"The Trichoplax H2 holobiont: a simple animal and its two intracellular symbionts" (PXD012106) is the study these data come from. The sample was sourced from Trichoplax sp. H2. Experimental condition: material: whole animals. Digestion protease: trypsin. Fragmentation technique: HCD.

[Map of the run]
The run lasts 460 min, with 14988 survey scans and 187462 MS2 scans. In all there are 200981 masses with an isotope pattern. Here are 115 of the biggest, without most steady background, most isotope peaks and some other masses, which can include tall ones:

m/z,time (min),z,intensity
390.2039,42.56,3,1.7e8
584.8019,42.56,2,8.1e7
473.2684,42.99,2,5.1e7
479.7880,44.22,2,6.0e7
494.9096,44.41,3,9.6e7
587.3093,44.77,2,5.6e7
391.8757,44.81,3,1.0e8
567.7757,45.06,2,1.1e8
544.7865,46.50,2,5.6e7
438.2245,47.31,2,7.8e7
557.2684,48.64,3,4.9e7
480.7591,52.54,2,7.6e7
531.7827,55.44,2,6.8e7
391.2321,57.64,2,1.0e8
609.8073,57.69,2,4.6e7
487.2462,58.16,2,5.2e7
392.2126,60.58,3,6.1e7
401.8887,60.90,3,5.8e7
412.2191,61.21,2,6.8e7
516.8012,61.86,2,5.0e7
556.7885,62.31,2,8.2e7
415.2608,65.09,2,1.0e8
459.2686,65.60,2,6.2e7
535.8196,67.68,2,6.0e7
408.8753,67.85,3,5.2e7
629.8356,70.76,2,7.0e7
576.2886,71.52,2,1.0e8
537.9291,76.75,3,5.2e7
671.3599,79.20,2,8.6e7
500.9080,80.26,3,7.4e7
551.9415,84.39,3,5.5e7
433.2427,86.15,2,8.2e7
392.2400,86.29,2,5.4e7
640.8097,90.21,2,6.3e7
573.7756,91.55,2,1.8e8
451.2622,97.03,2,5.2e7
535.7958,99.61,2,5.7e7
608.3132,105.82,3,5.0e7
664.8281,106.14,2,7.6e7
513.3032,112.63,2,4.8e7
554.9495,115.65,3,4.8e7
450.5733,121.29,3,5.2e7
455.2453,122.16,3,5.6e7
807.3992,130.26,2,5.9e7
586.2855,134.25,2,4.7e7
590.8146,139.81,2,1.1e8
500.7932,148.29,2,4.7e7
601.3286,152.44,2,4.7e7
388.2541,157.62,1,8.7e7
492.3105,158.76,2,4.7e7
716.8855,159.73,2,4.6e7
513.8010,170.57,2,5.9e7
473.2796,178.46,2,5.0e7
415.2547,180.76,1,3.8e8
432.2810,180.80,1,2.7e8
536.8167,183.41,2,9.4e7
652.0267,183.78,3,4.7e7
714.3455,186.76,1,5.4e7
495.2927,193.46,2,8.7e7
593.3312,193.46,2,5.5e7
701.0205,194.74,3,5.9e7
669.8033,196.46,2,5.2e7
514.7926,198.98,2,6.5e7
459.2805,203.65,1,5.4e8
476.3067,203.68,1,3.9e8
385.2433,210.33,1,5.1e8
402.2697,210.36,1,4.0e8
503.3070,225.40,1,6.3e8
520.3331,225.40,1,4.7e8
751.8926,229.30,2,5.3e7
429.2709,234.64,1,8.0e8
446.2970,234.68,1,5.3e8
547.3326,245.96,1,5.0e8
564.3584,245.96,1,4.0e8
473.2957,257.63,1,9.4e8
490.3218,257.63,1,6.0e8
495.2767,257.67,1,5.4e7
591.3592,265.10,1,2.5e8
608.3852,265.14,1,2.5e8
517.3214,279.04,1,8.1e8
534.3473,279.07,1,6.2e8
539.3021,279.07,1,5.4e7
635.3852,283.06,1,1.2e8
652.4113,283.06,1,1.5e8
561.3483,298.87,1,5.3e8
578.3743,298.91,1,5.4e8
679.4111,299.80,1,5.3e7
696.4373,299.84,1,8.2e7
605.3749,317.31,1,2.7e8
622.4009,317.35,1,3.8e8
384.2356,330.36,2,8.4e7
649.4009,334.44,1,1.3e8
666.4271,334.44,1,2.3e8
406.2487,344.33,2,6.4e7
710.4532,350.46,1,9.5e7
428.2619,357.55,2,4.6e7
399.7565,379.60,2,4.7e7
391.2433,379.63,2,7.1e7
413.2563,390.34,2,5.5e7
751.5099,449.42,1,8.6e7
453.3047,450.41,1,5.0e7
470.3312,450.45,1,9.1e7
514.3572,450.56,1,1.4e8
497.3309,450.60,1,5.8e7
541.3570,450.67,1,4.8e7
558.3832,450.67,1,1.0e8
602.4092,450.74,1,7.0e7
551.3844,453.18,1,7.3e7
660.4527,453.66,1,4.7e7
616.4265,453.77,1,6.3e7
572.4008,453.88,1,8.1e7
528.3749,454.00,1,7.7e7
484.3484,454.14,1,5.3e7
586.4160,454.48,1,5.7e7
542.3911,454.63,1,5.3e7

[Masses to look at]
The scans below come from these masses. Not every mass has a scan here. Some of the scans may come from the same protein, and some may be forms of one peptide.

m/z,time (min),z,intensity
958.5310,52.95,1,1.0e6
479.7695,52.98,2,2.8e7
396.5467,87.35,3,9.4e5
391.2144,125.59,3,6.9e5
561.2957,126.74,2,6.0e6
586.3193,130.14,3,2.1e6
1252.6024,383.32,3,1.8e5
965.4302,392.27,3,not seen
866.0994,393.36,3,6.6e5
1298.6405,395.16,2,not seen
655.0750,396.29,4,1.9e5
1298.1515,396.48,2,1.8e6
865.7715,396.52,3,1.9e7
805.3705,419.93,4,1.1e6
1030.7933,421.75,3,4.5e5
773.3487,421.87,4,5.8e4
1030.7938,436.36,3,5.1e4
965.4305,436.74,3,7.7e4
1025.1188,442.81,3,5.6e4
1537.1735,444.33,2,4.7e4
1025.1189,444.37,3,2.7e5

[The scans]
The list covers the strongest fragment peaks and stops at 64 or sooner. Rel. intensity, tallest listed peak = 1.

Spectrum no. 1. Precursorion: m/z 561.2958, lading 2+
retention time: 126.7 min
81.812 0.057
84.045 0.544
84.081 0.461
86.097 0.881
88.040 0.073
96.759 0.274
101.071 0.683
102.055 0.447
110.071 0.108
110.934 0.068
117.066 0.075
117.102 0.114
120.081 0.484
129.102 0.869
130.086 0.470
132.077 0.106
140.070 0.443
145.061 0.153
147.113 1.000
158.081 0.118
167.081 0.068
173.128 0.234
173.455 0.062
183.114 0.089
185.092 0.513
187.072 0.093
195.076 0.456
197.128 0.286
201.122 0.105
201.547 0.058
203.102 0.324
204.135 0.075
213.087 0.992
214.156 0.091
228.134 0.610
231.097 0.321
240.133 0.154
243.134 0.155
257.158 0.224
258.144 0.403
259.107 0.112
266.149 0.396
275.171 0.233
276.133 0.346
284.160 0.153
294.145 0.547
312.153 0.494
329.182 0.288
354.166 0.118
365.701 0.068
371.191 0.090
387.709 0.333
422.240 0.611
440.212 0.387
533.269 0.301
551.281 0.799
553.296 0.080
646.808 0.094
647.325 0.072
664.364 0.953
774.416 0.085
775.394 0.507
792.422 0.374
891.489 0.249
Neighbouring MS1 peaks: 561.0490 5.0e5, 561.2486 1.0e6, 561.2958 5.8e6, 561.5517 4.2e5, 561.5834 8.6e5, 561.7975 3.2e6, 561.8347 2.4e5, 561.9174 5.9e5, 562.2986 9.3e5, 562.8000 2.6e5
Peaks accounted for: {"147.113": "y(1) +K", "275.171": "y(2) +Q", "422.240": "y(3) +F", "551.281": "y(4) +E", "664.364": "y(5) +I", "792.422": "y(6) +Q", "891.489": "y(7) +V", "231.097": "b(2) +ET", "129.102": "y(1)-18", "130.086": "y(1)-17", "257.158": "y(2)-18", "258.144": "y(2)-17", "533.269": "y(4)-18", "774.416": "y(6)-18", "775.394": "y(6)-17", "387.709": "y(6)-18^2", "213.087": "b(2)-18", "312.153": "b(3)-18", "440.212": "b(4)-18", "553.296": "b(5)-18", "102.055": "a(1)", "203.102": "a(2)", "173.128": "int(TV-28)", "183.114": "int(TV-18)", "201.122": "int(TV)", "228.134": "int(VQ)", "243.134": "int(IE)", "276.133": "int(FQ)", "329.182": "int(TVQ)", "371.191": "int(QIE)", "84.045": "imm E-18", "84.081": "imm K-17", "86.097": "imm L/I", "101.071": "imm Q", "120.081": "imm F"}
Best match: ETVQIEFQK 99%

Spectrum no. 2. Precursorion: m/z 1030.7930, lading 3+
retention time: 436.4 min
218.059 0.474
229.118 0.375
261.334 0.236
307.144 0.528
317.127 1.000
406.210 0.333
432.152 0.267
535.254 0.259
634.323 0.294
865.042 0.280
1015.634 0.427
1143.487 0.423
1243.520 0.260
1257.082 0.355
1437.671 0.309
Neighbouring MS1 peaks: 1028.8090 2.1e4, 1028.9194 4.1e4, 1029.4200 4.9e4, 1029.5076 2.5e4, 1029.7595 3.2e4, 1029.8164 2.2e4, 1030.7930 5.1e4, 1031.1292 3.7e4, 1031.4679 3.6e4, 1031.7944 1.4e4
Peaks accounted for: {"307.144": "y(2) +C(+57.02)K", "406.210": "y(3) +V", "535.254": "y(4) +E", "634.323": "y(5) +V", "1143.487": "y(18)^2", "218.059": "b(2) +C(+57.02)G", "317.127": "b(3) +V", "432.152": "b(4) +D", "229.118": "int(VE)"}
Best match: C(+57.02)GVDFLIC(+57.02)EYFEHVEEATWAVEVC(+57.02)K 90%

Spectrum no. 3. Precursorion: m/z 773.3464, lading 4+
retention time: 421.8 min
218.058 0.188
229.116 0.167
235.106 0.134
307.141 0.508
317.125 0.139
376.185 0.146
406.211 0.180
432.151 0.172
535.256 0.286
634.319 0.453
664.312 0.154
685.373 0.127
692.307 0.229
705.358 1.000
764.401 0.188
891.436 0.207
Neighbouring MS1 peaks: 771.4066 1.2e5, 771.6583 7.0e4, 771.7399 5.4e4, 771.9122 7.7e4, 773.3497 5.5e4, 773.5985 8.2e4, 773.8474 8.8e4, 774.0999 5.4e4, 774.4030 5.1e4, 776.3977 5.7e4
The same neutral mass as scan 2, in a different charge state, but 15 min earlier. The peaks in common include that scan's b(2), b(3), b(4), y(2), y(3), y(4) and y(5).
Peaks accounted for: {"307.141": "y(2) +C(+57.02)K", "406.211": "y(3) +V", "535.256": "y(4) +E", "634.319": "y(5) +V", "705.358": "y(6) +A", "891.436": "y(7) +W", "218.058": "b(2) +C(+57.02)G", "317.125": "b(3) +V", "432.151": "b(4) +D", "692.307": "b(6) +FL", "664.312": "a(6)", "229.116": "int(VE)", "376.185": "int(DFL)"}
Best match: C(+57.02)GVDFLIC(+57.02)EYFEHVEEATWAVEVC(+57.02)K 90%

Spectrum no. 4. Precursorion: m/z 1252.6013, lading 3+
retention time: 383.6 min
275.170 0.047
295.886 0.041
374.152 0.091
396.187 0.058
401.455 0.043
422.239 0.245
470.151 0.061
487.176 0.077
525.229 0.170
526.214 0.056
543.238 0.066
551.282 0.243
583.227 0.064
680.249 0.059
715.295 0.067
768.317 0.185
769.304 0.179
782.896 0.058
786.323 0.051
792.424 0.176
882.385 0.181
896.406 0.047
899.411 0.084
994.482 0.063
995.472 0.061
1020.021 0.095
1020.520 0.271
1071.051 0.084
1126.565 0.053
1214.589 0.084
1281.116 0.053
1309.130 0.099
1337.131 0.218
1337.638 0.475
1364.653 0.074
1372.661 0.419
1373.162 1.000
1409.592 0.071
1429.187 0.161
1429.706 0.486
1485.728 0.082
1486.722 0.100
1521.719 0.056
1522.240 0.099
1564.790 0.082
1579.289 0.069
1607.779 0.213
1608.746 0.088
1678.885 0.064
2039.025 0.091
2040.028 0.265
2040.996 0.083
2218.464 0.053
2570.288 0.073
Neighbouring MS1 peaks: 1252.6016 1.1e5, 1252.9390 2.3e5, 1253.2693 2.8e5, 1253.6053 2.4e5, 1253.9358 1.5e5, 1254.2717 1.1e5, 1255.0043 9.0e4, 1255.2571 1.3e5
Against scan 1, this peptide measures about 2634.21 Da heavier. The peaks in common include that scan's y(2), y(3), y(4) and y(6).
Peaks accounted for: {"275.170": "y(2) +QK", "422.239": "y(3) +F", "551.282": "y(4) +E", "792.424": "y(6) +QI", "1564.790": "y(14)", "782.896": "y(14)^2", "2039.025": "y(18)", "1020.021": "y(18)^2", "1214.589": "y(21)^2 +C(+57.02)QT", "1337.131": "y(24)^2 +GGM", "1372.661": "y(25)^2 +A", "1429.187": "y(26)^2 +I", "1485.728": "y(27)^2 +L", "543.238": "b(5)", "715.295": "b(7) +GD", "786.323": "b(8) +A", "899.411": "b(9) +L", "396.187": "b(4)-18", "525.229": "b(5)-18", "526.214": "b(5)-17", "583.227": "b(6)-17", "768.317": "b(8)-18", "769.304": "b(8)-17", "882.385": "b(9)-17", "994.482": "b(10)-18", "995.472": "b(10)-17", "1337.638": "y(24)^2 iso1", "1373.162": "y(25)^2 iso1"}
Best match: EVANEGDALIAGGMC(+57.02)QTPTYLSGGNKETVQIEFQK 90%

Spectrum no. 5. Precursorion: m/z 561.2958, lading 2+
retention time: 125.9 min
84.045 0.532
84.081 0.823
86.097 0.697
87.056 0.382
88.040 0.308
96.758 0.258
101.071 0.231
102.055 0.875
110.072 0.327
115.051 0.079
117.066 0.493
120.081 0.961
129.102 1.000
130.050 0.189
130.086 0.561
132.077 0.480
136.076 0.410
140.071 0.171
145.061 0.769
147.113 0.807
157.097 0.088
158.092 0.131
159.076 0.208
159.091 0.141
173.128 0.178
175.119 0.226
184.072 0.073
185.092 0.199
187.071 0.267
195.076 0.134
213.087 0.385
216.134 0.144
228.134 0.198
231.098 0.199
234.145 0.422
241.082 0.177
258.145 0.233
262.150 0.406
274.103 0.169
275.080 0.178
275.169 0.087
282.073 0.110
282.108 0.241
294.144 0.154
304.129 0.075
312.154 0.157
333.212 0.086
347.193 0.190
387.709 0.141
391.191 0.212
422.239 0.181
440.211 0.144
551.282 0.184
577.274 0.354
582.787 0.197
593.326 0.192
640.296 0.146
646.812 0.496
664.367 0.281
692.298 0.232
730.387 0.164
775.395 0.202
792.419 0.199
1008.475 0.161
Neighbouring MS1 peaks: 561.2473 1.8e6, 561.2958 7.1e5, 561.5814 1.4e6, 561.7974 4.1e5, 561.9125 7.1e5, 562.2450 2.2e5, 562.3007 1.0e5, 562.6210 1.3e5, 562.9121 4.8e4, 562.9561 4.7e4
Same precursor as scan 1. Shared peaks include scan 1's b(2), y(1), y(2), y(3), y(4), y(5) and y(6).
Peaks accounted for: {"147.113": "y(1) +K", "275.169": "y(2) +Q", "422.239": "y(3) +F", "551.282": "y(4) +E", "664.367": "y(5) +I", "792.419": "y(6) +Q", "231.098": "b(2) +ET", "129.102": "y(1)-18", "130.086": "y(1)-17", "258.145": "y(2)-17", "775.395": "y(6)-17", "387.709": "y(6)-18^2", "213.087": "b(2)-18", "312.154": "b(3)-18", "440.211": "b(4)-18", "102.055": "a(1)", "84.045": "imm E-18", "84.081": "imm K-17", "86.097": "imm L/I", "101.071": "imm Q", "120.081": "imm F"}
Best match: ETVQIEFQK 99%

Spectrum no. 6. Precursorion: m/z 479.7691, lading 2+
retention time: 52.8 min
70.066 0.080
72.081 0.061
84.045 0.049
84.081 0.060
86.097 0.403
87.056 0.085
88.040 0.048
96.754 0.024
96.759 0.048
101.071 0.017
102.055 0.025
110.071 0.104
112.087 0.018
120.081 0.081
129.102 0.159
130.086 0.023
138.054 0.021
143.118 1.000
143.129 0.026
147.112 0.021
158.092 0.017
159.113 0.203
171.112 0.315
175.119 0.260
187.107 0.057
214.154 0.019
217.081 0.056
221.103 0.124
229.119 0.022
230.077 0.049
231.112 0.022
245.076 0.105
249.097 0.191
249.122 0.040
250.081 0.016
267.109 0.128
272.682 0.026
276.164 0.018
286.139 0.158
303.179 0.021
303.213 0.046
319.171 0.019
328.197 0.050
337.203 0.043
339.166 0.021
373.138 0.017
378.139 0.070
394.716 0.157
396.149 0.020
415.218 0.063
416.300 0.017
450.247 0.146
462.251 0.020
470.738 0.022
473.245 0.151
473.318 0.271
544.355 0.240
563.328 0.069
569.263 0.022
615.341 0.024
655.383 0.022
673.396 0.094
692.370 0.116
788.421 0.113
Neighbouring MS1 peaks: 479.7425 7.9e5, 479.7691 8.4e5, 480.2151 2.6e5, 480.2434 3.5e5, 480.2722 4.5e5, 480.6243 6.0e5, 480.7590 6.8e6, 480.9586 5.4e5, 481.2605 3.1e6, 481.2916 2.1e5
Peaks accounted for: {"175.119": "y(1) +R", "303.213": "y(2) +K", "416.300": "y(3) +L", "473.318": "y(4) +G", "544.355": "y(5) +A", "272.682": "y(5)^2", "673.396": "y(6) +E", "337.203": "y(6)^2", "788.421": "y(7) +D", "394.716": "y(7)^2", "171.112": "b(2) +GL", "286.139": "b(3) +D", "158.092": "y(1)-17", "655.383": "y(6)-18", "328.197": "y(6)-18^2", "143.118": "a(2)", "217.081": "int(DE-28)", "229.119": "int(LD)", "245.076": "int(DE)", "84.045": "imm E-18", "84.081": "imm K-17", "86.097": "imm L/I", "88.040": "imm D", "102.055": "imm E", "112.087": "imm R-17"}
Best match: GLDEAGLKR 99%

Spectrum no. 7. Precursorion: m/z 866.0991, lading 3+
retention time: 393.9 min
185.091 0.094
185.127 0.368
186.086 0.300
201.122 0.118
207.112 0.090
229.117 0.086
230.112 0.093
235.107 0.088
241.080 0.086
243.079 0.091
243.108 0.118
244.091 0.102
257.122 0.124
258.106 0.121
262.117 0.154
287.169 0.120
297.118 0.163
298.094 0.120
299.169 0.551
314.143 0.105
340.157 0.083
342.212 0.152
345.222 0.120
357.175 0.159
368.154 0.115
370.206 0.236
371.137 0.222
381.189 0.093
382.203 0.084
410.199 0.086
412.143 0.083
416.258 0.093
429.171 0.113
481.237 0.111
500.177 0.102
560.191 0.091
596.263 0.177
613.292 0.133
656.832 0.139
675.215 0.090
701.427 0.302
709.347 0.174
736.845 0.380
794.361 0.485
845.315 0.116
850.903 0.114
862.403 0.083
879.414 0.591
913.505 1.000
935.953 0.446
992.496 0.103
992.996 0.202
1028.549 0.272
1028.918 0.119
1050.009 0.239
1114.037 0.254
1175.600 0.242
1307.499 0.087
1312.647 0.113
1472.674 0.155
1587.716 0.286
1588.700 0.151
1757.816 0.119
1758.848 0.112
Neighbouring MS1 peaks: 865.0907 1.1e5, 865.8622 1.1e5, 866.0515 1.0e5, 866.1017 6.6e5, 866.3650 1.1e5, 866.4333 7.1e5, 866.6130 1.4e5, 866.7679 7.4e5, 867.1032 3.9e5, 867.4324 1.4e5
Peaks accounted for: {"345.222": "y(3) +GIR", "416.258": "y(4) +A", "701.427": "y(7) +ATL", "913.505": "y(9) +PD", "1175.600": "y(11) +FD", "1312.647": "y(12) +H", "656.832": "y(12)^2", "1472.674": "y(13) +C(+57.02)", "736.845": "y(13)^2", "1587.716": "y(14) +N(+0.98)", "794.361": "y(14)^2", "850.903": "y(15)^2 +I", "1757.816": "y(16) +G", "879.414": "y(16)^2", "935.953": "y(17)^2 +I", "992.496": "y(18)^2 +I", "1050.009": "y(19)^2 +D", "1114.037": "y(21)^2 +GA", "185.127": "b(2) +LA", "299.169": "b(3) +N", "370.206": "b(4) +A", "613.292": "b(7) +GAD", "342.212": "y(7)-18^2", "410.199": "b(5)-17", "481.237": "b(6)-17", "596.263": "b(7)-17", "709.347": "b(8)-17", "186.086": "int(AN)", "201.122": "int(DI-28)", "229.117": "int(DI)", "243.108": "int(NAG)", "244.091": "int(GAD)", "257.122": "int(ANA)", "298.094": "int(C(+57.02)H)", "314.143": "int(ANAG)", "357.175": "int(GADI)", "560.191": "int(N(+0.98)C(+57.02)HF)", "992.996": "y(18)^2 iso1"}
Best match: LANAGADIIGIN(+0.98)C(+57.02)HFDPDATLAGIR 99%

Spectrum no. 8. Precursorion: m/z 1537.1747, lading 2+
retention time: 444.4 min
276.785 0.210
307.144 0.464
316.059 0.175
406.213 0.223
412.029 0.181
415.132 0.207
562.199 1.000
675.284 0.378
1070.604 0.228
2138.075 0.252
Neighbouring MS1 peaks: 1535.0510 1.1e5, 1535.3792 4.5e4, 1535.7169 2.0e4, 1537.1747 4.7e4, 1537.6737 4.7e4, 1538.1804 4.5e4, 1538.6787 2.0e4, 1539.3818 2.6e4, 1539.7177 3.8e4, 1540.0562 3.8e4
Peaks accounted for: {"307.144": "y(2) +C(+57.02)K", "406.213": "y(3) +V", "415.132": "b(4)", "562.199": "b(5) +F", "675.284": "b(6) +L"}
Best match: C(+39.99)GVDFLIC(+57.02)EYFEHVEEATWAVEVC(+57.02)K 35%

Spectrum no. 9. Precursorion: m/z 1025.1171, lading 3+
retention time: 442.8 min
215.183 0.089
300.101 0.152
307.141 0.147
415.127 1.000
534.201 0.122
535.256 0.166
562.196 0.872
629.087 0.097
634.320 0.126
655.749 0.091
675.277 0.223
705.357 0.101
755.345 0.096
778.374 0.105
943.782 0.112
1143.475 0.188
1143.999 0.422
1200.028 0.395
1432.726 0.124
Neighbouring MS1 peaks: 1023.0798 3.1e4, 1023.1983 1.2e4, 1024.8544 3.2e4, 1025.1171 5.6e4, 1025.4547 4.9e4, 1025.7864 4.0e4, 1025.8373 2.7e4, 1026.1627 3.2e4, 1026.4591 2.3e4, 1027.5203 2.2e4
Peaks accounted for: {"307.141": "y(2) +C(+57.02)K", "535.256": "y(4) +EV", "634.320": "y(5) +V", "705.357": "y(6) +A", "1143.475": "y(18)^2", "1200.028": "y(19)^2 +I", "300.101": "b(3) +C(+39.99)GV", "415.127": "b(4) +D", "562.196": "b(5) +F", "675.277": "b(6) +L", "534.201": "a(5)"}
Best match: C(+39.99)GVDFLIC(+57.02)EYFEHVEEATWAVEVC(+57.02)K 40%

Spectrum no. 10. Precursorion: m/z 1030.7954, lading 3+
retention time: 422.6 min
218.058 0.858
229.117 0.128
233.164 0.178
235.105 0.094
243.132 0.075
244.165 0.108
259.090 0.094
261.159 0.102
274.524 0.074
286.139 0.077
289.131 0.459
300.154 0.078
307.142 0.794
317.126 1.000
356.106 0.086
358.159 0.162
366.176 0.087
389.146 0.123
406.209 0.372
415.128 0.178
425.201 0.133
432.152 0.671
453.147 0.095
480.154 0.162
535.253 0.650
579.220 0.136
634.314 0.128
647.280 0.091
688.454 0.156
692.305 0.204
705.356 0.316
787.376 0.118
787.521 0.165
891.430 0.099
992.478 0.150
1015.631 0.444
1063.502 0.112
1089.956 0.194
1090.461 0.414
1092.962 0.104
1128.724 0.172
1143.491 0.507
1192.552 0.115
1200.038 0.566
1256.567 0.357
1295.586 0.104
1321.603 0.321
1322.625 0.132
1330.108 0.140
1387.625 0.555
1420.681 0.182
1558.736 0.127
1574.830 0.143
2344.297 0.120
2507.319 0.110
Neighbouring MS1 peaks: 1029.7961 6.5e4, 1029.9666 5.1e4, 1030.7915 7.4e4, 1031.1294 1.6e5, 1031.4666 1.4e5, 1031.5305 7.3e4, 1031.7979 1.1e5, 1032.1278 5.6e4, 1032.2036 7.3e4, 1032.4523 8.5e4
The same precursor as scan 2, but 14 min earlier. Recurring here: scan 2's b(2), b(3), b(4), y(2), y(3), y(4), y(5) and y(18)^2.
Peaks accounted for: {"307.142": "y(2) +C(+57.02)K", "406.209": "y(3) +V", "535.253": "y(4) +E", "634.314": "y(5) +V", "705.356": "y(6) +A", "891.430": "y(7) +W", "992.478": "y(8) +T", "1192.552": "y(10) +EA", "1321.603": "y(11) +E", "1420.681": "y(12) +V", "1143.491": "y(18)^2", "1200.038": "y(19)^2 +I", "1256.567": "y(20)^2 +L", "1330.108": "y(21)^2 +F", "1387.625": "y(22)^2 +D", "218.058": "b(2) +C(+57.02)G", "317.126": "b(3) +V", "432.152": "b(4) +D", "579.220": "b(5) +F", "692.305": "b(6) +L", "787.376": "b(7)-18", "289.131": "a(3)", "229.117": "int(VE)", "233.164": "int(FL-28)", "259.090": "int(EE)", "261.159": "int(FL)", "300.154": "int(AVE)", "358.159": "int(VEE)", "366.176": "int(EHV)", "389.146": "int(EVC(+57.02))"}
Best match: C(+57.02)GVDFLIC(+57.02)EYFEHVEEATWAVEVC(+57.02)K 99%

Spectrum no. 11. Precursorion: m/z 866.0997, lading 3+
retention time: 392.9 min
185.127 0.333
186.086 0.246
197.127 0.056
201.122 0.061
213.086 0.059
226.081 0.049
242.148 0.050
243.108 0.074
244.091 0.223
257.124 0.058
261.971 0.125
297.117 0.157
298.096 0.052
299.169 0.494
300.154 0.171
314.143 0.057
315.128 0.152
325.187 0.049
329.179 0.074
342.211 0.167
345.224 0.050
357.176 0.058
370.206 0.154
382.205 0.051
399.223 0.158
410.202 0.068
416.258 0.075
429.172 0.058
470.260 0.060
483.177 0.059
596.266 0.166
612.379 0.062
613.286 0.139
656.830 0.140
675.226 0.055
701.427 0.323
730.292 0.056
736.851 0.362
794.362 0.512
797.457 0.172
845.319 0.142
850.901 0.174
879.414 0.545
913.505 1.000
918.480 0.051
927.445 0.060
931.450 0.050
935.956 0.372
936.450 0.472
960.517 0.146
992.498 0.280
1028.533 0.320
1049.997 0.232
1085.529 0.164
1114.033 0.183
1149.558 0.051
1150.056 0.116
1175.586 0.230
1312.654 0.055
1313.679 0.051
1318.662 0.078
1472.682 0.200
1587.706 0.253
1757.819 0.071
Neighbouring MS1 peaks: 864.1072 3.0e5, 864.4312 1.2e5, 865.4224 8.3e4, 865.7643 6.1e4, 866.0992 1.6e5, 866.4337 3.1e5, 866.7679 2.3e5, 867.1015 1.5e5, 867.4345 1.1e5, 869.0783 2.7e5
The same precursor as scan 7. The peaks in common include scan 7's y(14)^2, y(15)^2, y(16), y(16)^2, y(17)^2, y(18)^2, y(19)^2 and y(21)^2.
Peaks accounted for: {"345.224": "y(3) +GIR", "416.258": "y(4) +A", "701.427": "y(7) +ATL", "913.505": "y(9) +PD", "1028.533": "y(10) +D", "1175.586": "y(11) +F", "1312.654": "y(12) +H", "656.830": "y(12)^2", "1472.682": "y(13) +C(+57.02)", "736.851": "y(13)^2", "1587.706": "y(14) +N(+0.98)", "794.362": "y(14)^2", "850.901": "y(15)^2 +I", "1757.819": "y(16) +G", "879.414": "y(16)^2", "935.956": "y(17)^2 +I", "992.498": "y(18)^2 +I", "1049.997": "y(19)^2 +D", "1085.529": "y(20)^2 +A", "1114.033": "y(21)^2 +G", "1149.558": "y(22)^2 +A", "185.127": "b(2) +LA", "299.169": "b(3) +N", "370.206": "b(4) +A", "613.286": "b(7) +GAD", "612.379": "y(6)-18", "342.211": "y(7)-18^2", "927.445": "y(17)-17^2", "410.202": "b(5)-17", "596.266": "b(7)-17", "186.086": "int(AN)", "213.086": "int(DP)", "242.148": "int(LAG)", "243.108": "int(NAG)", "244.091": "int(GAD)", "257.124": "int(ANA)", "298.096": "int(C(+57.02)H)", "300.154": "int(ADI)", "314.143": "int(ANAG)", "315.128": "int(AGAD)", "357.176": "int(GADI)", "399.223": "int(DIIG)", "936.450": "y(17)^2 iso1", "1150.056": "y(22)^2 iso1"}
Best match: LANAGADIIGIN(+0.98)C(+57.02)HFDPDATLAGIR 99%

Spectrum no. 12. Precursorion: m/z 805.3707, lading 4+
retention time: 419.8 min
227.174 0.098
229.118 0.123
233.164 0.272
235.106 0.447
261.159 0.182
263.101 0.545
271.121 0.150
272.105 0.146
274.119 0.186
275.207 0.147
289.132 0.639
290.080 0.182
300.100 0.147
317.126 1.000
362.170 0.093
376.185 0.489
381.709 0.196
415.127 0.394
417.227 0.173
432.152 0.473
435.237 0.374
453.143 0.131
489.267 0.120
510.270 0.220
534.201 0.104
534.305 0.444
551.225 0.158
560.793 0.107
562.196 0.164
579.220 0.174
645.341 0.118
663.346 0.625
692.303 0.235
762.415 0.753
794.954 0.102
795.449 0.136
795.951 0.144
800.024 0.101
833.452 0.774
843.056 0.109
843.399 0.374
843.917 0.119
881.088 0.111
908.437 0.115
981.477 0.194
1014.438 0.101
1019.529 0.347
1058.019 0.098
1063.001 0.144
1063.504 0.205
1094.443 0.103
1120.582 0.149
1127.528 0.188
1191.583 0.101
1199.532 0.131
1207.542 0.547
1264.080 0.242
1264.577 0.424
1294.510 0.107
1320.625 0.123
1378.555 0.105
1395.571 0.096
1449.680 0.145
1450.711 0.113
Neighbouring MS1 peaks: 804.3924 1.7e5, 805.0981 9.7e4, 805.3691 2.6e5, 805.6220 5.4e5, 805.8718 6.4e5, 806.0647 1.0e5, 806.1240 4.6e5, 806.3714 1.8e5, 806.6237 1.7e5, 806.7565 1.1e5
Against scan 10, this peptide measures about 128.09 Da heavier. Shared peaks include that scan's b(3), b(4), b(5) and b(6). Shifted by that mass: scan 10's y(2) to 435.237 (y(3) here), y(3) to 534.305 (y(4) here), y(4) to 663.346 (y(5) here), y(5) to 762.415 (y(6) here), y(6) to 833.452 (y(7) here).
Peaks accounted for: {"275.207": "y(2) +KK", "435.237": "y(3) +C(+57.02)", "534.305": "y(4) +V", "663.346": "y(5) +E", "762.415": "y(6) +V", "381.709": "y(6)^2", "833.452": "y(7) +A", "417.227": "y(7)^2", "1019.529": "y(8) +W", "510.270": "y(8)^2", "1120.582": "y(9) +T", "560.793": "y(9)^2", "1449.680": "y(12) +EEA", "981.477": "y(16)^2", "1063.001": "y(17)^2 +Y", "1127.528": "y(18)^2 +E", "1207.542": "y(19)^2 +C(+57.02)", "1264.080": "y(20)^2 +I", "843.056": "y(20)^3", "1320.625": "y(21)^2 +L", "317.126": "b(3) +C(+57.02)GV", "432.152": "b(4) +D", "579.220": "b(5) +F", "692.303": "b(6) +L", "1014.438": "b(16)^2", "645.341": "y(5)-18", "289.132": "a(3)", "551.225": "a(5)", "227.174": "int(LI)", "229.118": "int(VE)", "233.164": "int(FL-28)", "235.106": "int(DF-28)", "261.159": "int(FL)", "263.101": "int(DF)", "274.119": "int(IC(+57.02))", "290.080": "int(C(+57.02)E)", "362.170": "int(VDF)", "376.185": "int(DFL)", "453.143": "int(C(+57.02)EY)", "489.267": "int(DFLI)", "1063.504": "y(17)^2 iso1", "1264.577": "y(20)^2 iso1"}
Best match: C(+57.02)GVDFLIC(+57.02)EYFEHVEEATWAVEVC(+57.02)KK 99%

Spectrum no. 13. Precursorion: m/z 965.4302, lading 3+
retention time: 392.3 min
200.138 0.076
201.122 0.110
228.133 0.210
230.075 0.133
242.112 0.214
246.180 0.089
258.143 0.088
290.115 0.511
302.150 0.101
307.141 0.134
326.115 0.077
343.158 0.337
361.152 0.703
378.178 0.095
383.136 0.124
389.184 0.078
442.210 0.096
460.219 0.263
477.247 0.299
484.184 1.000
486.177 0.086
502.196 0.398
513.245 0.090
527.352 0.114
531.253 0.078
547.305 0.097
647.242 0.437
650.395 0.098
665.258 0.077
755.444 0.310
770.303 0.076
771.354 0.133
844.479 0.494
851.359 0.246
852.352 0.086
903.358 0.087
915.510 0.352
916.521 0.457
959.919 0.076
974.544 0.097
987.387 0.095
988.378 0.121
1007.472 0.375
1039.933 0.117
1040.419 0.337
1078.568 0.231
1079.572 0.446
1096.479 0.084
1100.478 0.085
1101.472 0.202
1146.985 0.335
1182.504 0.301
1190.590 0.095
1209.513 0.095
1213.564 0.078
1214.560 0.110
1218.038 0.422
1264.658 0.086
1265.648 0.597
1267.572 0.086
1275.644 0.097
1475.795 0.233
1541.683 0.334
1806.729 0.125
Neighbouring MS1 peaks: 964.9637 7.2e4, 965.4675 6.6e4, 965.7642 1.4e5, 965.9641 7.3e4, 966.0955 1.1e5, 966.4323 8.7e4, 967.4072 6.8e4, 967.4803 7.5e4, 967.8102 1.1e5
Peaks accounted for: {"246.180": "y(2) +VK", "477.247": "y(4) +C(+57.02)A", "1007.472": "y(10)", "903.358": "y(17)^2", "959.919": "y(18)^2 +I", "1039.933": "y(19)^2 +C(+57.02)", "1096.479": "y(20)^2 +L", "1146.985": "y(21)^2 +T", "1182.504": "y(22)^2 +A", "1218.038": "y(23)^2 +A", "1267.572": "y(24)^2 +V", "290.115": "b(3) +TGM", "361.152": "b(4) +A", "460.219": "b(5) +V", "531.253": "b(6) +A", "1209.513": "b(24)^2", "442.210": "b(5)-18", "513.245": "b(6)-18", "302.150": "int(MAV)", "343.158": "int(IND)"}
Best match: TGMAVAATLC(+57.02)INDEGDMHGVSTADC(+57.02)AVK 90%

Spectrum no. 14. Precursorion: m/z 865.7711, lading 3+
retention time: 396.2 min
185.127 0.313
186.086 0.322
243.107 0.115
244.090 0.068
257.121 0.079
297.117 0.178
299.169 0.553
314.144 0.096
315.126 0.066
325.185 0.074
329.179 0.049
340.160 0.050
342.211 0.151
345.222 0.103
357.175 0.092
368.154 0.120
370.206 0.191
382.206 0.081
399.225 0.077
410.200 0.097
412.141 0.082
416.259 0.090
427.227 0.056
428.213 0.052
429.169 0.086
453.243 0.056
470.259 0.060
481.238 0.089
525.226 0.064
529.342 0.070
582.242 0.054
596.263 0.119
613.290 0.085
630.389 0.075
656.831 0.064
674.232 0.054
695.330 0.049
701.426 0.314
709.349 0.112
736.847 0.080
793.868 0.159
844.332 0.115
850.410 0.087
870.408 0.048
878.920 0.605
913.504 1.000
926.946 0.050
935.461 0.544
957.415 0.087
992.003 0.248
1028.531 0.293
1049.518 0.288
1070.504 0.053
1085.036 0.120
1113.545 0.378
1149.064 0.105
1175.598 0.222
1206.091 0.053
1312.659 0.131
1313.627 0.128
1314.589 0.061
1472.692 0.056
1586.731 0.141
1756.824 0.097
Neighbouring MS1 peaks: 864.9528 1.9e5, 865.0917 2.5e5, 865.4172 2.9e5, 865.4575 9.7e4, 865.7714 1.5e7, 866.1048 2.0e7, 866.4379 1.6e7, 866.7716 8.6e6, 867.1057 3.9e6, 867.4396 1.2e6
Against scan 7, this peptide measures about 0.98 Da lighter. The peaks in common include scan 7's y(4), y(7), y(9), y(11), y(12), y(12)^2, y(13) and y(13)^2. Shifted by that mass, divided by the ion's charge: scan 7's y(14) to 1586.731, y(14)^2 to 793.868, y(15)^2 to 850.410, y(16) to 1756.824, y(16)^2 to 878.920.
Peaks accounted for: {"345.222": "y(3) +GIR", "416.259": "y(4) +A", "529.342": "y(5) +L", "630.389": "y(6) +T", "701.426": "y(7) +A", "913.504": "y(9) +PD", "1028.531": "y(10) +D", "1175.598": "y(11) +F", "1312.659": "y(12) +H", "656.831": "y(12)^2", "1472.692": "y(13) +C(+57.02)", "736.847": "y(13)^2", "1586.731": "y(14) +N", "793.868": "y(14)^2", "850.410": "y(15)^2 +I", "1756.824": "y(16) +G", "878.920": "y(16)^2", "935.461": "y(17)^2 +I", "992.003": "y(18)^2 +I", "1049.518": "y(19)^2 +D", "1085.036": "y(20)^2 +A", "1113.545": "y(21)^2 +G", "1149.064": "y(22)^2 +A", "1206.091": "y(23)^2 +N", "185.127": "b(2) +LA", "299.169": "b(3) +N", "370.206": "b(4) +A", "427.227": "b(5) +G", "613.290": "b(7) +AD", "342.211": "y(7)-18^2", "870.408": "y(16)-17^2", "926.946": "y(17)-17^2", "410.200": "b(5)-17", "481.238": "b(6)-17", "596.263": "b(7)-17", "709.349": "b(8)-17", "186.086": "int(AN)", "243.107": "int(NAG)", "244.090": "int(GAD)", "257.121": "int(ANA)", "314.144": "int(ANAG)", "315.126": "int(AGAD)", "357.175": "int(GADI)"}
Best match: LANAGADIIGINC(+57.02)HFDPDATLAGIR 99%

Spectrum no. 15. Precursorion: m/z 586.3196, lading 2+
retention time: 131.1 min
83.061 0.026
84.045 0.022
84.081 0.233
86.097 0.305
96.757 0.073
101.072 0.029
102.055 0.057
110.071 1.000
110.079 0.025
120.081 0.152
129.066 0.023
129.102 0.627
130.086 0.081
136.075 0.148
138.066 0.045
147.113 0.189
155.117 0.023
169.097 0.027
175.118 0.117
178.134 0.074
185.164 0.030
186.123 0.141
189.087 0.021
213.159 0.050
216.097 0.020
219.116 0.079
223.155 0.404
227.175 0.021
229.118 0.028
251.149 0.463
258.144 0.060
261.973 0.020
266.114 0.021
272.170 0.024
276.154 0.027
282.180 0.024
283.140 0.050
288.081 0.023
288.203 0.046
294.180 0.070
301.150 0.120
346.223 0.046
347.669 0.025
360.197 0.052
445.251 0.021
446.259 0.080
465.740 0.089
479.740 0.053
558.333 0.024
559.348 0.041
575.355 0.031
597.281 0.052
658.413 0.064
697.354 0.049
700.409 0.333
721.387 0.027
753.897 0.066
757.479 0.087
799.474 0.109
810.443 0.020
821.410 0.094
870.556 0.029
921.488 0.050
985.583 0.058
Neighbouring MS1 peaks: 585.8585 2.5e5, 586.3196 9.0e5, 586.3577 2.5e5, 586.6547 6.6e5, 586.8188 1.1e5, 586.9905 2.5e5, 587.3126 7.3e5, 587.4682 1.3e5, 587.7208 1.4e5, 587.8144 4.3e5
Peaks accounted for: {"147.113": "y(1) +K", "294.180": "y(2) +F", "575.355": "y(5) +PLA", "921.488": "y(8) +MSQ", "251.149": "b(2) +HL", "597.281": "b(5) +MSQ", "347.669": "b(6)^2 +P", "129.102": "y(1)-18", "130.086": "y(1)-17", "558.333": "y(5)-17", "223.155": "a(2)", "216.097": "int(SQ)", "282.180": "int(PLA)", "84.045": "imm Q-17", "84.081": "imm K-17", "86.097": "imm L/I", "101.072": "imm Q", "110.071": "imm H", "120.081": "imm F"}
Best match: HLMSQPLAFK 98%
Looks chimeric with: GKDIVVLGIEK, 2+, precursor 585.86. Ions: b(2) 186.123, y(2) 276.154, b(3) 301.150, y(4) 446.259, y(6) 658.413, y(7) 757.479

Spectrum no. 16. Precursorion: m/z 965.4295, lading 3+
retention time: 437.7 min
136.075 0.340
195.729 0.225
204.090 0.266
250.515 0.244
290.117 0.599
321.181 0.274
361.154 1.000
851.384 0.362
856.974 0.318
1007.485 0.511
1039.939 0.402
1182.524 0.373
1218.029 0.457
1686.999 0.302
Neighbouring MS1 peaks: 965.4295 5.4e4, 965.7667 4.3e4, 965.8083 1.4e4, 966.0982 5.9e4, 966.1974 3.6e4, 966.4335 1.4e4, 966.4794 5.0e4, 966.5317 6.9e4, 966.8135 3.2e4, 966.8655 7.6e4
Same precursor as scan 13, but 45 min later. The peaks in common include scan 13's b(3), b(4), y(10), y(19)^2, y(22)^2 and y(23)^2.
Peaks accounted for: {"851.384": "y(8)", "1007.485": "y(10) +GV", "1039.939": "y(19)^2", "1182.524": "y(22)^2 +ATL", "1218.029": "y(23)^2 +A", "290.117": "b(3) +TGM", "361.154": "b(4) +A"}
Best match: TGMAVAATLC(+57.02)INDEGDMHGVSTADC(+57.02)AVK 90%

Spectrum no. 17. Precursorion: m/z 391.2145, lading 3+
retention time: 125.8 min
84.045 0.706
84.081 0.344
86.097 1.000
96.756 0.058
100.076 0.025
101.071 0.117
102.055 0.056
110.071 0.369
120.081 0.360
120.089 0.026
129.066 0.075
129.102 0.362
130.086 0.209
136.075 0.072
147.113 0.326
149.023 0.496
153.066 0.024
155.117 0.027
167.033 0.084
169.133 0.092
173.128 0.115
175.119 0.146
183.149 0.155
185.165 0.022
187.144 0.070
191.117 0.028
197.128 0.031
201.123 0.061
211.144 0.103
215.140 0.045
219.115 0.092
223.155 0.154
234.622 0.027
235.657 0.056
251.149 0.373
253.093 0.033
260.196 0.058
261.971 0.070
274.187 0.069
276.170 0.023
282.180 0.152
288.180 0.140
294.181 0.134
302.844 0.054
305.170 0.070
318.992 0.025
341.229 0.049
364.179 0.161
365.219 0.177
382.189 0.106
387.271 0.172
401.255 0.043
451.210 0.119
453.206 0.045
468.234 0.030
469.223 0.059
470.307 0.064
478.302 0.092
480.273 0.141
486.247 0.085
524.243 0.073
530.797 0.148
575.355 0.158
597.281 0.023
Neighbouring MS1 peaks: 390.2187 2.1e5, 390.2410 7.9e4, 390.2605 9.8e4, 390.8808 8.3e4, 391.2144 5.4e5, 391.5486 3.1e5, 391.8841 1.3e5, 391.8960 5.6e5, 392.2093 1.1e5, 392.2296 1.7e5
Same neutral mass as scan 15, in a different charge state, but 5 min earlier. The peaks in common include that scan's b(2), b(5), y(1), y(2) and y(5).
Peaks accounted for: {"147.113": "y(1) +K", "294.181": "y(2) +F", "365.219": "y(3) +A", "478.302": "y(4) +L", "575.355": "y(5) +P", "288.180": "y(5)^2", "251.149": "b(2) +HL", "382.189": "b(3) +M", "469.223": "b(4) +S", "597.281": "b(5) +Q", "129.102": "y(1)-18", "130.086": "y(1)-17", "276.170": "y(2)-18", "364.179": "b(3)-18", "451.210": "b(4)-18", "223.155": "a(2)", "183.149": "int(PL-28)", "211.144": "int(PL)", "282.180": "int(PLA)", "84.045": "imm Q-17", "84.081": "imm K-17", "86.097": "imm L/I", "101.071": "imm Q", "110.071": "imm H", "120.081": "imm F"}
Best match: HLMSQPLAFK 99%

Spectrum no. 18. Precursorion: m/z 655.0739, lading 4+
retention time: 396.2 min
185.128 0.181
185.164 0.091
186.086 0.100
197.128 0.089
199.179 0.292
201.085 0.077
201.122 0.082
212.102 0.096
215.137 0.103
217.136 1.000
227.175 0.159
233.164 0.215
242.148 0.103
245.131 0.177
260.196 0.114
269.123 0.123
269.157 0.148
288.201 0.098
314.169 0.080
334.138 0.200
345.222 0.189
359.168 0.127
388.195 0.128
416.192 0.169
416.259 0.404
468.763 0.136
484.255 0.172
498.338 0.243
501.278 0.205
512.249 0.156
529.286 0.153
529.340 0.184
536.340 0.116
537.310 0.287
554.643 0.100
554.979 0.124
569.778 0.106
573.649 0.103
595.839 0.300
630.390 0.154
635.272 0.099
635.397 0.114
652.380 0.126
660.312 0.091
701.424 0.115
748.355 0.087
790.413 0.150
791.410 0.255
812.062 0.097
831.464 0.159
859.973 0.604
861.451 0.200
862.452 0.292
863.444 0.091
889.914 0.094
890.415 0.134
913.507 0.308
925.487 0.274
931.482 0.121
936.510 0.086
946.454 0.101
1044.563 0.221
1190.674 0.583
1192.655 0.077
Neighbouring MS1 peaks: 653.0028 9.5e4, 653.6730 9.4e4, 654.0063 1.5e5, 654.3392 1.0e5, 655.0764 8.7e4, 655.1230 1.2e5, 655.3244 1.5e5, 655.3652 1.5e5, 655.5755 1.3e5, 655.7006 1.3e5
Peaks accounted for: {"288.201": "y(2) +IR", "345.222": "y(3) +G", "416.259": "y(4) +A", "529.340": "y(5) +L", "630.390": "y(6) +T", "701.424": "y(7) +A", "913.507": "y(9) +PD", "185.128": "b(2) +LA", "635.272": "b(7)", "748.355": "b(8) +I"}
Best match: LANAGADIIGINC(+57.02)HFDPDATLAGIR and a sodium ion in place of a proton (+21.982 Da), position not fixed by the fragments 40%

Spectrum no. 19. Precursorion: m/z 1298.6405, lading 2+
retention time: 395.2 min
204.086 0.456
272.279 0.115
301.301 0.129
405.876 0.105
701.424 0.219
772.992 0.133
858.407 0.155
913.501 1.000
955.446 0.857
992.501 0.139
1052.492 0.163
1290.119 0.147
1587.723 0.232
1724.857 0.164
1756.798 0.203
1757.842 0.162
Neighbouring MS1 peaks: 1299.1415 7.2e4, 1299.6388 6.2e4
The same neutral mass as scan 7, at another charge. The peaks in common include that scan's y(7), y(9), y(14), y(16) and y(18)^2.
Peaks accounted for: {"701.424": "y(7)", "913.501": "y(9) +PD", "1587.723": "y(14)", "1757.842": "y(16) +GI", "992.501": "y(18)^2 +II", "1290.119": "prec-17^2"}
Best match: LANAGADIIGIN(+0.98)C(+57.02)HFDPDATLAGIR 55%

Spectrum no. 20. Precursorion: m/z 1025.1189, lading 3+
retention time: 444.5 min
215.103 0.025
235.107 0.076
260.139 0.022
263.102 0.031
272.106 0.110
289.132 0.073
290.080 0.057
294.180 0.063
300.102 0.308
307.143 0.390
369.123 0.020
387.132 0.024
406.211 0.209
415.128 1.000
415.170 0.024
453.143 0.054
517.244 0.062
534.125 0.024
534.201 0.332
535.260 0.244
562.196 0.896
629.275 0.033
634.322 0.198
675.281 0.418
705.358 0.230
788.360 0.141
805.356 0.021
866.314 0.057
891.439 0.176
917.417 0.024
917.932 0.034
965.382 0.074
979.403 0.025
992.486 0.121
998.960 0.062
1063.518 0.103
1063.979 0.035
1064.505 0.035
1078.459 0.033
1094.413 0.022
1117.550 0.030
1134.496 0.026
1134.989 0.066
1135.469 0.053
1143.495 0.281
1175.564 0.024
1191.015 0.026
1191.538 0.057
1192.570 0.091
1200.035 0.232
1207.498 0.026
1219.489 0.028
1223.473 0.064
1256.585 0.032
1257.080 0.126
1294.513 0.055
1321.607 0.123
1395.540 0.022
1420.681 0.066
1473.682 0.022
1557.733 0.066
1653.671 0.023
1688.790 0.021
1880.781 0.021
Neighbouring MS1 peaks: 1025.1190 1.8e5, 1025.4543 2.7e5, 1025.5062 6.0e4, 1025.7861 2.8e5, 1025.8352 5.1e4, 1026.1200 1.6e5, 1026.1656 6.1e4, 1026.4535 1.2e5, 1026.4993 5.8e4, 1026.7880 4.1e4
Compared with scan 3, the neutral mass is about 17.02 Da lighter. Recurring here: that scan's y(2), y(3), y(5), y(6) and y(7). Moved by the same mass: that scan's b(3) to 300.102, b(4) to 415.128, b(6) to 675.281.
Peaks accounted for: {"307.143": "y(2) +C(+57.02)K", "406.211": "y(3) +V", "634.322": "y(5) +VE", "705.358": "y(6) +A", "891.439": "y(7) +W", "992.486": "y(8) +T", "1063.518": "y(9) +A", "1192.570": "y(10) +E", "1321.607": "y(11) +E", "1420.681": "y(12) +V", "1557.733": "y(13) +H", "998.960": "y(16)^2 +YFE", "1143.495": "y(18)^2 +C(+57.02)E", "1200.035": "y(19)^2 +I", "1256.585": "y(20)^2 +L", "300.102": "b(3) +C(+39.99)GV", "415.128": "b(4) +D", "562.196": "b(5) +F", "675.281": "b(6) +L", "788.360": "b(7) +I", "1653.671": "b(13)", "289.132": "y(2)-18", "517.244": "y(4)-18", "1134.496": "y(18)-18^2", "1134.989": "y(18)-17^2", "272.106": "a(3)", "387.132": "a(4)", "534.201": "a(5)", "215.103": "int(VD)", "235.107": "int(DF-28)", "263.102": "int(DF)", "290.080": "int(C(+57.02)E)", "453.143": "int(C(+57.02)EY)"}
Best match: C(+39.99)GVDFLIC(+57.02)EYFEHVEEATWAVEVC(+57.02)K 70%

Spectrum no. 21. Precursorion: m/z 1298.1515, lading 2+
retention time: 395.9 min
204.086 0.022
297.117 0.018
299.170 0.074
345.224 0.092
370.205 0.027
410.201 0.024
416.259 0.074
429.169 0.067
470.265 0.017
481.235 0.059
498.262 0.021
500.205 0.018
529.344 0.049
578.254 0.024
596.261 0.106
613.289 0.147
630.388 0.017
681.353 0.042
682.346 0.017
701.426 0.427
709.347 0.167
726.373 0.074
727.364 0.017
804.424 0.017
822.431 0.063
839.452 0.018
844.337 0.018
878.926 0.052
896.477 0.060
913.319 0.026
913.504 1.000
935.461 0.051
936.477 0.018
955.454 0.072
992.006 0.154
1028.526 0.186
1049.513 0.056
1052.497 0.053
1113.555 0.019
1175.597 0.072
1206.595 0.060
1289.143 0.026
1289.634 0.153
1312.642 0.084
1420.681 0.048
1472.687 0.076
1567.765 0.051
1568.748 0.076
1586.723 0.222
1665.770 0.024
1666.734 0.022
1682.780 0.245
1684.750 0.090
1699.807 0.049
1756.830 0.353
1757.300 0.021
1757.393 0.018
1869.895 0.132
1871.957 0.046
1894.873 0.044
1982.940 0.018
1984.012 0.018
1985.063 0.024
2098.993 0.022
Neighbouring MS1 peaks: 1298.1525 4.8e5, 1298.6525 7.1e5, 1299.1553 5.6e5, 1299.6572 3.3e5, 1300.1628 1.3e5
The same neutral mass as scan 14, at another charge and at about the same time. The peaks in common include that scan's y(13), y(14), y(16), y(16)^2, y(17)^2, y(18)^2, y(19)^2 and y(21)^2.
Peaks accounted for: {"345.224": "y(3) +GIR", "416.259": "y(4) +A", "529.344": "y(5) +L", "630.388": "y(6) +T", "701.426": "y(7) +A", "913.504": "y(9) +PD", "1028.526": "y(10) +D", "1175.597": "y(11) +F", "1312.642": "y(12) +H", "1472.687": "y(13) +C(+57.02)", "1586.723": "y(14) +N", "1699.807": "y(15) +I", "1756.830": "y(16) +G", "878.926": "y(16)^2", "1869.895": "y(17) +I", "935.461": "y(17)^2", "992.006": "y(18)^2 +I", "1049.513": "y(19)^2 +D", "1113.555": "y(21)^2 +GA", "299.170": "b(3) +LAN", "370.205": "b(4) +A", "498.262": "b(6) +GA", "613.289": "b(7) +D", "726.373": "b(8) +I", "839.452": "b(9) +I", "896.477": "b(10) +G", "1420.681": "b(14)", "1567.765": "b(15) +F", "1682.780": "b(16) +D", "1894.873": "b(18) +PD", "410.201": "b(5)-17", "481.235": "b(6)-17", "596.261": "b(7)-17", "709.347": "b(8)-17", "822.431": "b(9)-17", "1665.770": "b(16)-17", "470.265": "a(6)", "1289.143": "prec-18^2", "1289.634": "prec-17^2"}
Best match: LANAGADIIGINC(+57.02)HFDPDATLAGIR 99%

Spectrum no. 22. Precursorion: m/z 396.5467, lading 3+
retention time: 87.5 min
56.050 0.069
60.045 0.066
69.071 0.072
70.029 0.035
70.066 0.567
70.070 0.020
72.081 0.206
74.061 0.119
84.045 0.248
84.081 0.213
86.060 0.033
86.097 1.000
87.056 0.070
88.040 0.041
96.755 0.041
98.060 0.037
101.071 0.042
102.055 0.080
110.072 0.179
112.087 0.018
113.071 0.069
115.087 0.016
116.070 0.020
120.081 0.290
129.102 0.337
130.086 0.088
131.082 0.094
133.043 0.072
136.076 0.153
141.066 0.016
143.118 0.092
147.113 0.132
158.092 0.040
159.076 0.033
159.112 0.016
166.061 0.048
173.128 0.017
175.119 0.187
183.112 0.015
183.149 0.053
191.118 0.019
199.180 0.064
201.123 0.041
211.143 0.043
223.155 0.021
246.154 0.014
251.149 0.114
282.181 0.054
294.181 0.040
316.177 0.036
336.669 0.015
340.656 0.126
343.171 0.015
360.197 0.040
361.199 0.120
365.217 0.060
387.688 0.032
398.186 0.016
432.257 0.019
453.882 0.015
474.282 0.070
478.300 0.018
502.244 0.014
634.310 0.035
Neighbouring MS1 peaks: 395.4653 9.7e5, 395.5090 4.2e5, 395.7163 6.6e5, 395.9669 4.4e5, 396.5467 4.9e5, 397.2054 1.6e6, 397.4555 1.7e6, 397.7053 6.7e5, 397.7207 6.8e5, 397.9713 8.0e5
Compared with scan 15, the neutral mass is about 15.99 Da heavier. Shared peaks include scan 15's b(2), y(1) and y(2).
Peaks accounted for: {"147.113": "y(1) +K", "74.061": "y(1)^2", "294.181": "y(2) +F", "365.217": "y(3) +A", "183.112": "y(3)^2", "478.300": "y(4) +L", "251.149": "b(2) +HL", "398.186": "b(3) +M(+15.99)", "129.102": "y(1)-18", "130.086": "y(1)-17", "223.155": "a(2)", "183.149": "int(PL-28)", "211.143": "int(PL)", "282.181": "int(PLA)", "60.045": "imm S", "70.066": "imm P", "84.045": "imm Q-17", "84.081": "imm K-17", "86.097": "imm L/I", "101.071": "imm Q", "110.072": "imm H", "120.081": "imm F"}
Best match: HLM(+15.99)SQPLAFK 99%

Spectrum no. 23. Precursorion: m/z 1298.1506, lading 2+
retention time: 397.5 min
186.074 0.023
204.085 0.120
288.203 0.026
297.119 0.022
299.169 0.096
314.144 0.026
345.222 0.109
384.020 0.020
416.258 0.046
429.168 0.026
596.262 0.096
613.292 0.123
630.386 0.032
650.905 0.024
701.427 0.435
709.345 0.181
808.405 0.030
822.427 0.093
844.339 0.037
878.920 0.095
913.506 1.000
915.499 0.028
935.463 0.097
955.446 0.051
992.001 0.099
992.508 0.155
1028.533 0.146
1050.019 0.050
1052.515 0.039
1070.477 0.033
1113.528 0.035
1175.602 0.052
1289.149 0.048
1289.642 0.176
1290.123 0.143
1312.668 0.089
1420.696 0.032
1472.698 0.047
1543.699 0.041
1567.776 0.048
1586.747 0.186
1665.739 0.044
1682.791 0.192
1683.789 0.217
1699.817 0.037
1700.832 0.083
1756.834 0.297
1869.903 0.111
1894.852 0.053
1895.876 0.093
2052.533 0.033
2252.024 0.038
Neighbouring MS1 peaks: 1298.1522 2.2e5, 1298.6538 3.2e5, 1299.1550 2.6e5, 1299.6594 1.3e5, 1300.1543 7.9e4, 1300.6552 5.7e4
The same precursor as scan 21, but 2 min later. The peaks in common include scan 21's y(13), y(14), y(15), y(16), y(16)^2, y(17), y(17)^2 and y(18)^2.
Peaks accounted for: {"288.203": "y(2) +IR", "345.222": "y(3) +G", "416.258": "y(4) +A", "630.386": "y(6) +TL", "701.427": "y(7) +A", "913.506": "y(9) +PD", "1028.533": "y(10) +D", "1175.602": "y(11) +F", "1312.668": "y(12) +H", "1472.698": "y(13) +C(+57.02)", "1586.747": "y(14) +N", "1699.817": "y(15) +I", "1756.834": "y(16) +G", "878.920": "y(16)^2", "1869.903": "y(17) +I", "935.463": "y(17)^2", "992.001": "y(18)^2 +I", "299.169": "b(3) +LAN", "613.292": "b(7)", "1420.696": "b(14)", "1567.776": "b(15) +F", "1682.791": "b(16) +D", "1894.852": "b(18) +PD", "596.262": "b(7)-17", "709.345": "b(8)-17", "822.427": "b(9)-17", "1665.739": "b(16)-17", "1289.149": "prec-18^2", "1289.642": "prec-17^2", "314.144": "int(ANAG)", "992.508": "y(18)^2 iso1", "1683.789": "b(16) iso1"}
Best match: LANAGADIIGINC(+57.02)HFDPDATLAGIR 99%

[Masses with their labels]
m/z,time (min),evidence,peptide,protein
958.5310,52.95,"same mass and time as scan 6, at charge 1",GLDEAGLKR,Hcy-binding domain-containing protein (B3RR62)
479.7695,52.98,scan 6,GLDEAGLKR,Hcy-binding domain-containing protein (B3RR62)
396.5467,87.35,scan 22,HLM(+15.99)SQPLAFK,Hcy-binding domain-containing protein (B3RR62)
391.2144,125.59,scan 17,HLMSQPLAFK,Hcy-binding domain-containing protein (B3RR62)
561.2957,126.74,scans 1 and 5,ETVQIEFQK,Hcy-binding domain-containing protein (B3RR62)
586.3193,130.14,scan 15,HLMSQPLAFK,Hcy-binding domain-containing protein (B3RR62)
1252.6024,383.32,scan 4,EVANEGDALIAGGMC(+57.02)QTPTYLSGGNKETVQIEFQK,Hcy-binding domain-containing protein (B3RR62)
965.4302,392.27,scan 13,TGMAVAATLC(+57.02)INDEGDMHGVSTADC(+57.02)AVK,Hcy-binding domain-containing protein (B3RR62)
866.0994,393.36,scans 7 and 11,LANAGADIIGIN(+0.98)C(+57.02)HFDPDATLAGIR,Hcy-binding domain-containing protein (B3RR62)
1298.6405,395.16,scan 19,LANAGADIIGIN(+0.98)C(+57.02)HFDPDATLAGIR (uncertain),"Hcy-binding domain-containing protein (B3RR62), if the peptide is right"
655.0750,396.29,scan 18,"LANAGADIIGINC(+57.02)HFDPDATLAGIR, carrying a sodium ion in place of a proton (+21.982 Da) at an undetermined site (only a guess)","Hcy-binding domain-containing protein (B3RR62), if the peptide is right"
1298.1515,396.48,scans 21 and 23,LANAGADIIGINC(+57.02)HFDPDATLAGIR,Hcy-binding domain-containing protein (B3RR62)
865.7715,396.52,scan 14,LANAGADIIGINC(+57.02)HFDPDATLAGIR,Hcy-binding domain-containing protein (B3RR62)
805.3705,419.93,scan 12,C(+57.02)GVDFLIC(+57.02)EYFEHVEEATWAVEVC(+57.02)KK,Hcy-binding domain-containing protein (B3RR62)
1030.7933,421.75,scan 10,C(+57.02)GVDFLIC(+57.02)EYFEHVEEATWAVEVC(+57.02)K,Hcy-binding domain-containing protein (B3RR62)
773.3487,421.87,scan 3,C(+57.02)GVDFLIC(+57.02)EYFEHVEEATWAVEVC(+57.02)K,Hcy-binding domain-containing protein (B3RR62)
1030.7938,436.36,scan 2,C(+57.02)GVDFLIC(+57.02)EYFEHVEEATWAVEVC(+57.02)K,Hcy-binding domain-containing protein (B3RR62)
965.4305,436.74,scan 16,TGMAVAATLC(+57.02)INDEGDMHGVSTADC(+57.02)AVK,Hcy-binding domain-containing protein (B3RR62)
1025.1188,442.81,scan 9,C(+39.99)GVDFLIC(+57.02)EYFEHVEEATWAVEVC(+57.02)K (only a guess),"Hcy-binding domain-containing protein (B3RR62), if the peptide is right"
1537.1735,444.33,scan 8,C(+39.99)GVDFLIC(+57.02)EYFEHVEEATWAVEVC(+57.02)K (only a guess),"Hcy-binding domain-containing protein (B3RR62), if the peptide is right"
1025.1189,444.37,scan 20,C(+39.99)GVDFLIC(+57.02)EYFEHVEEATWAVEVC(+57.02)K (uncertain),"Hcy-binding domain-containing protein (B3RR62), if the peptide is right"

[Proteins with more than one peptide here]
- Scans 1, 2, 3, 4, 5, 6, 7, 10, 11, 12, 13, 14, 15, 16, 17, 21, 22 and 23: 8 peptides of Hcy-binding domain-containing protein (TRIADDRAFT_63716, B3RR62, Trichoplax adhaerens). These scans cover residues 149-183, 191-269 and 274-292 of its 441 residues. Scans 8, 9, 18, 19 and 20 may belong here too.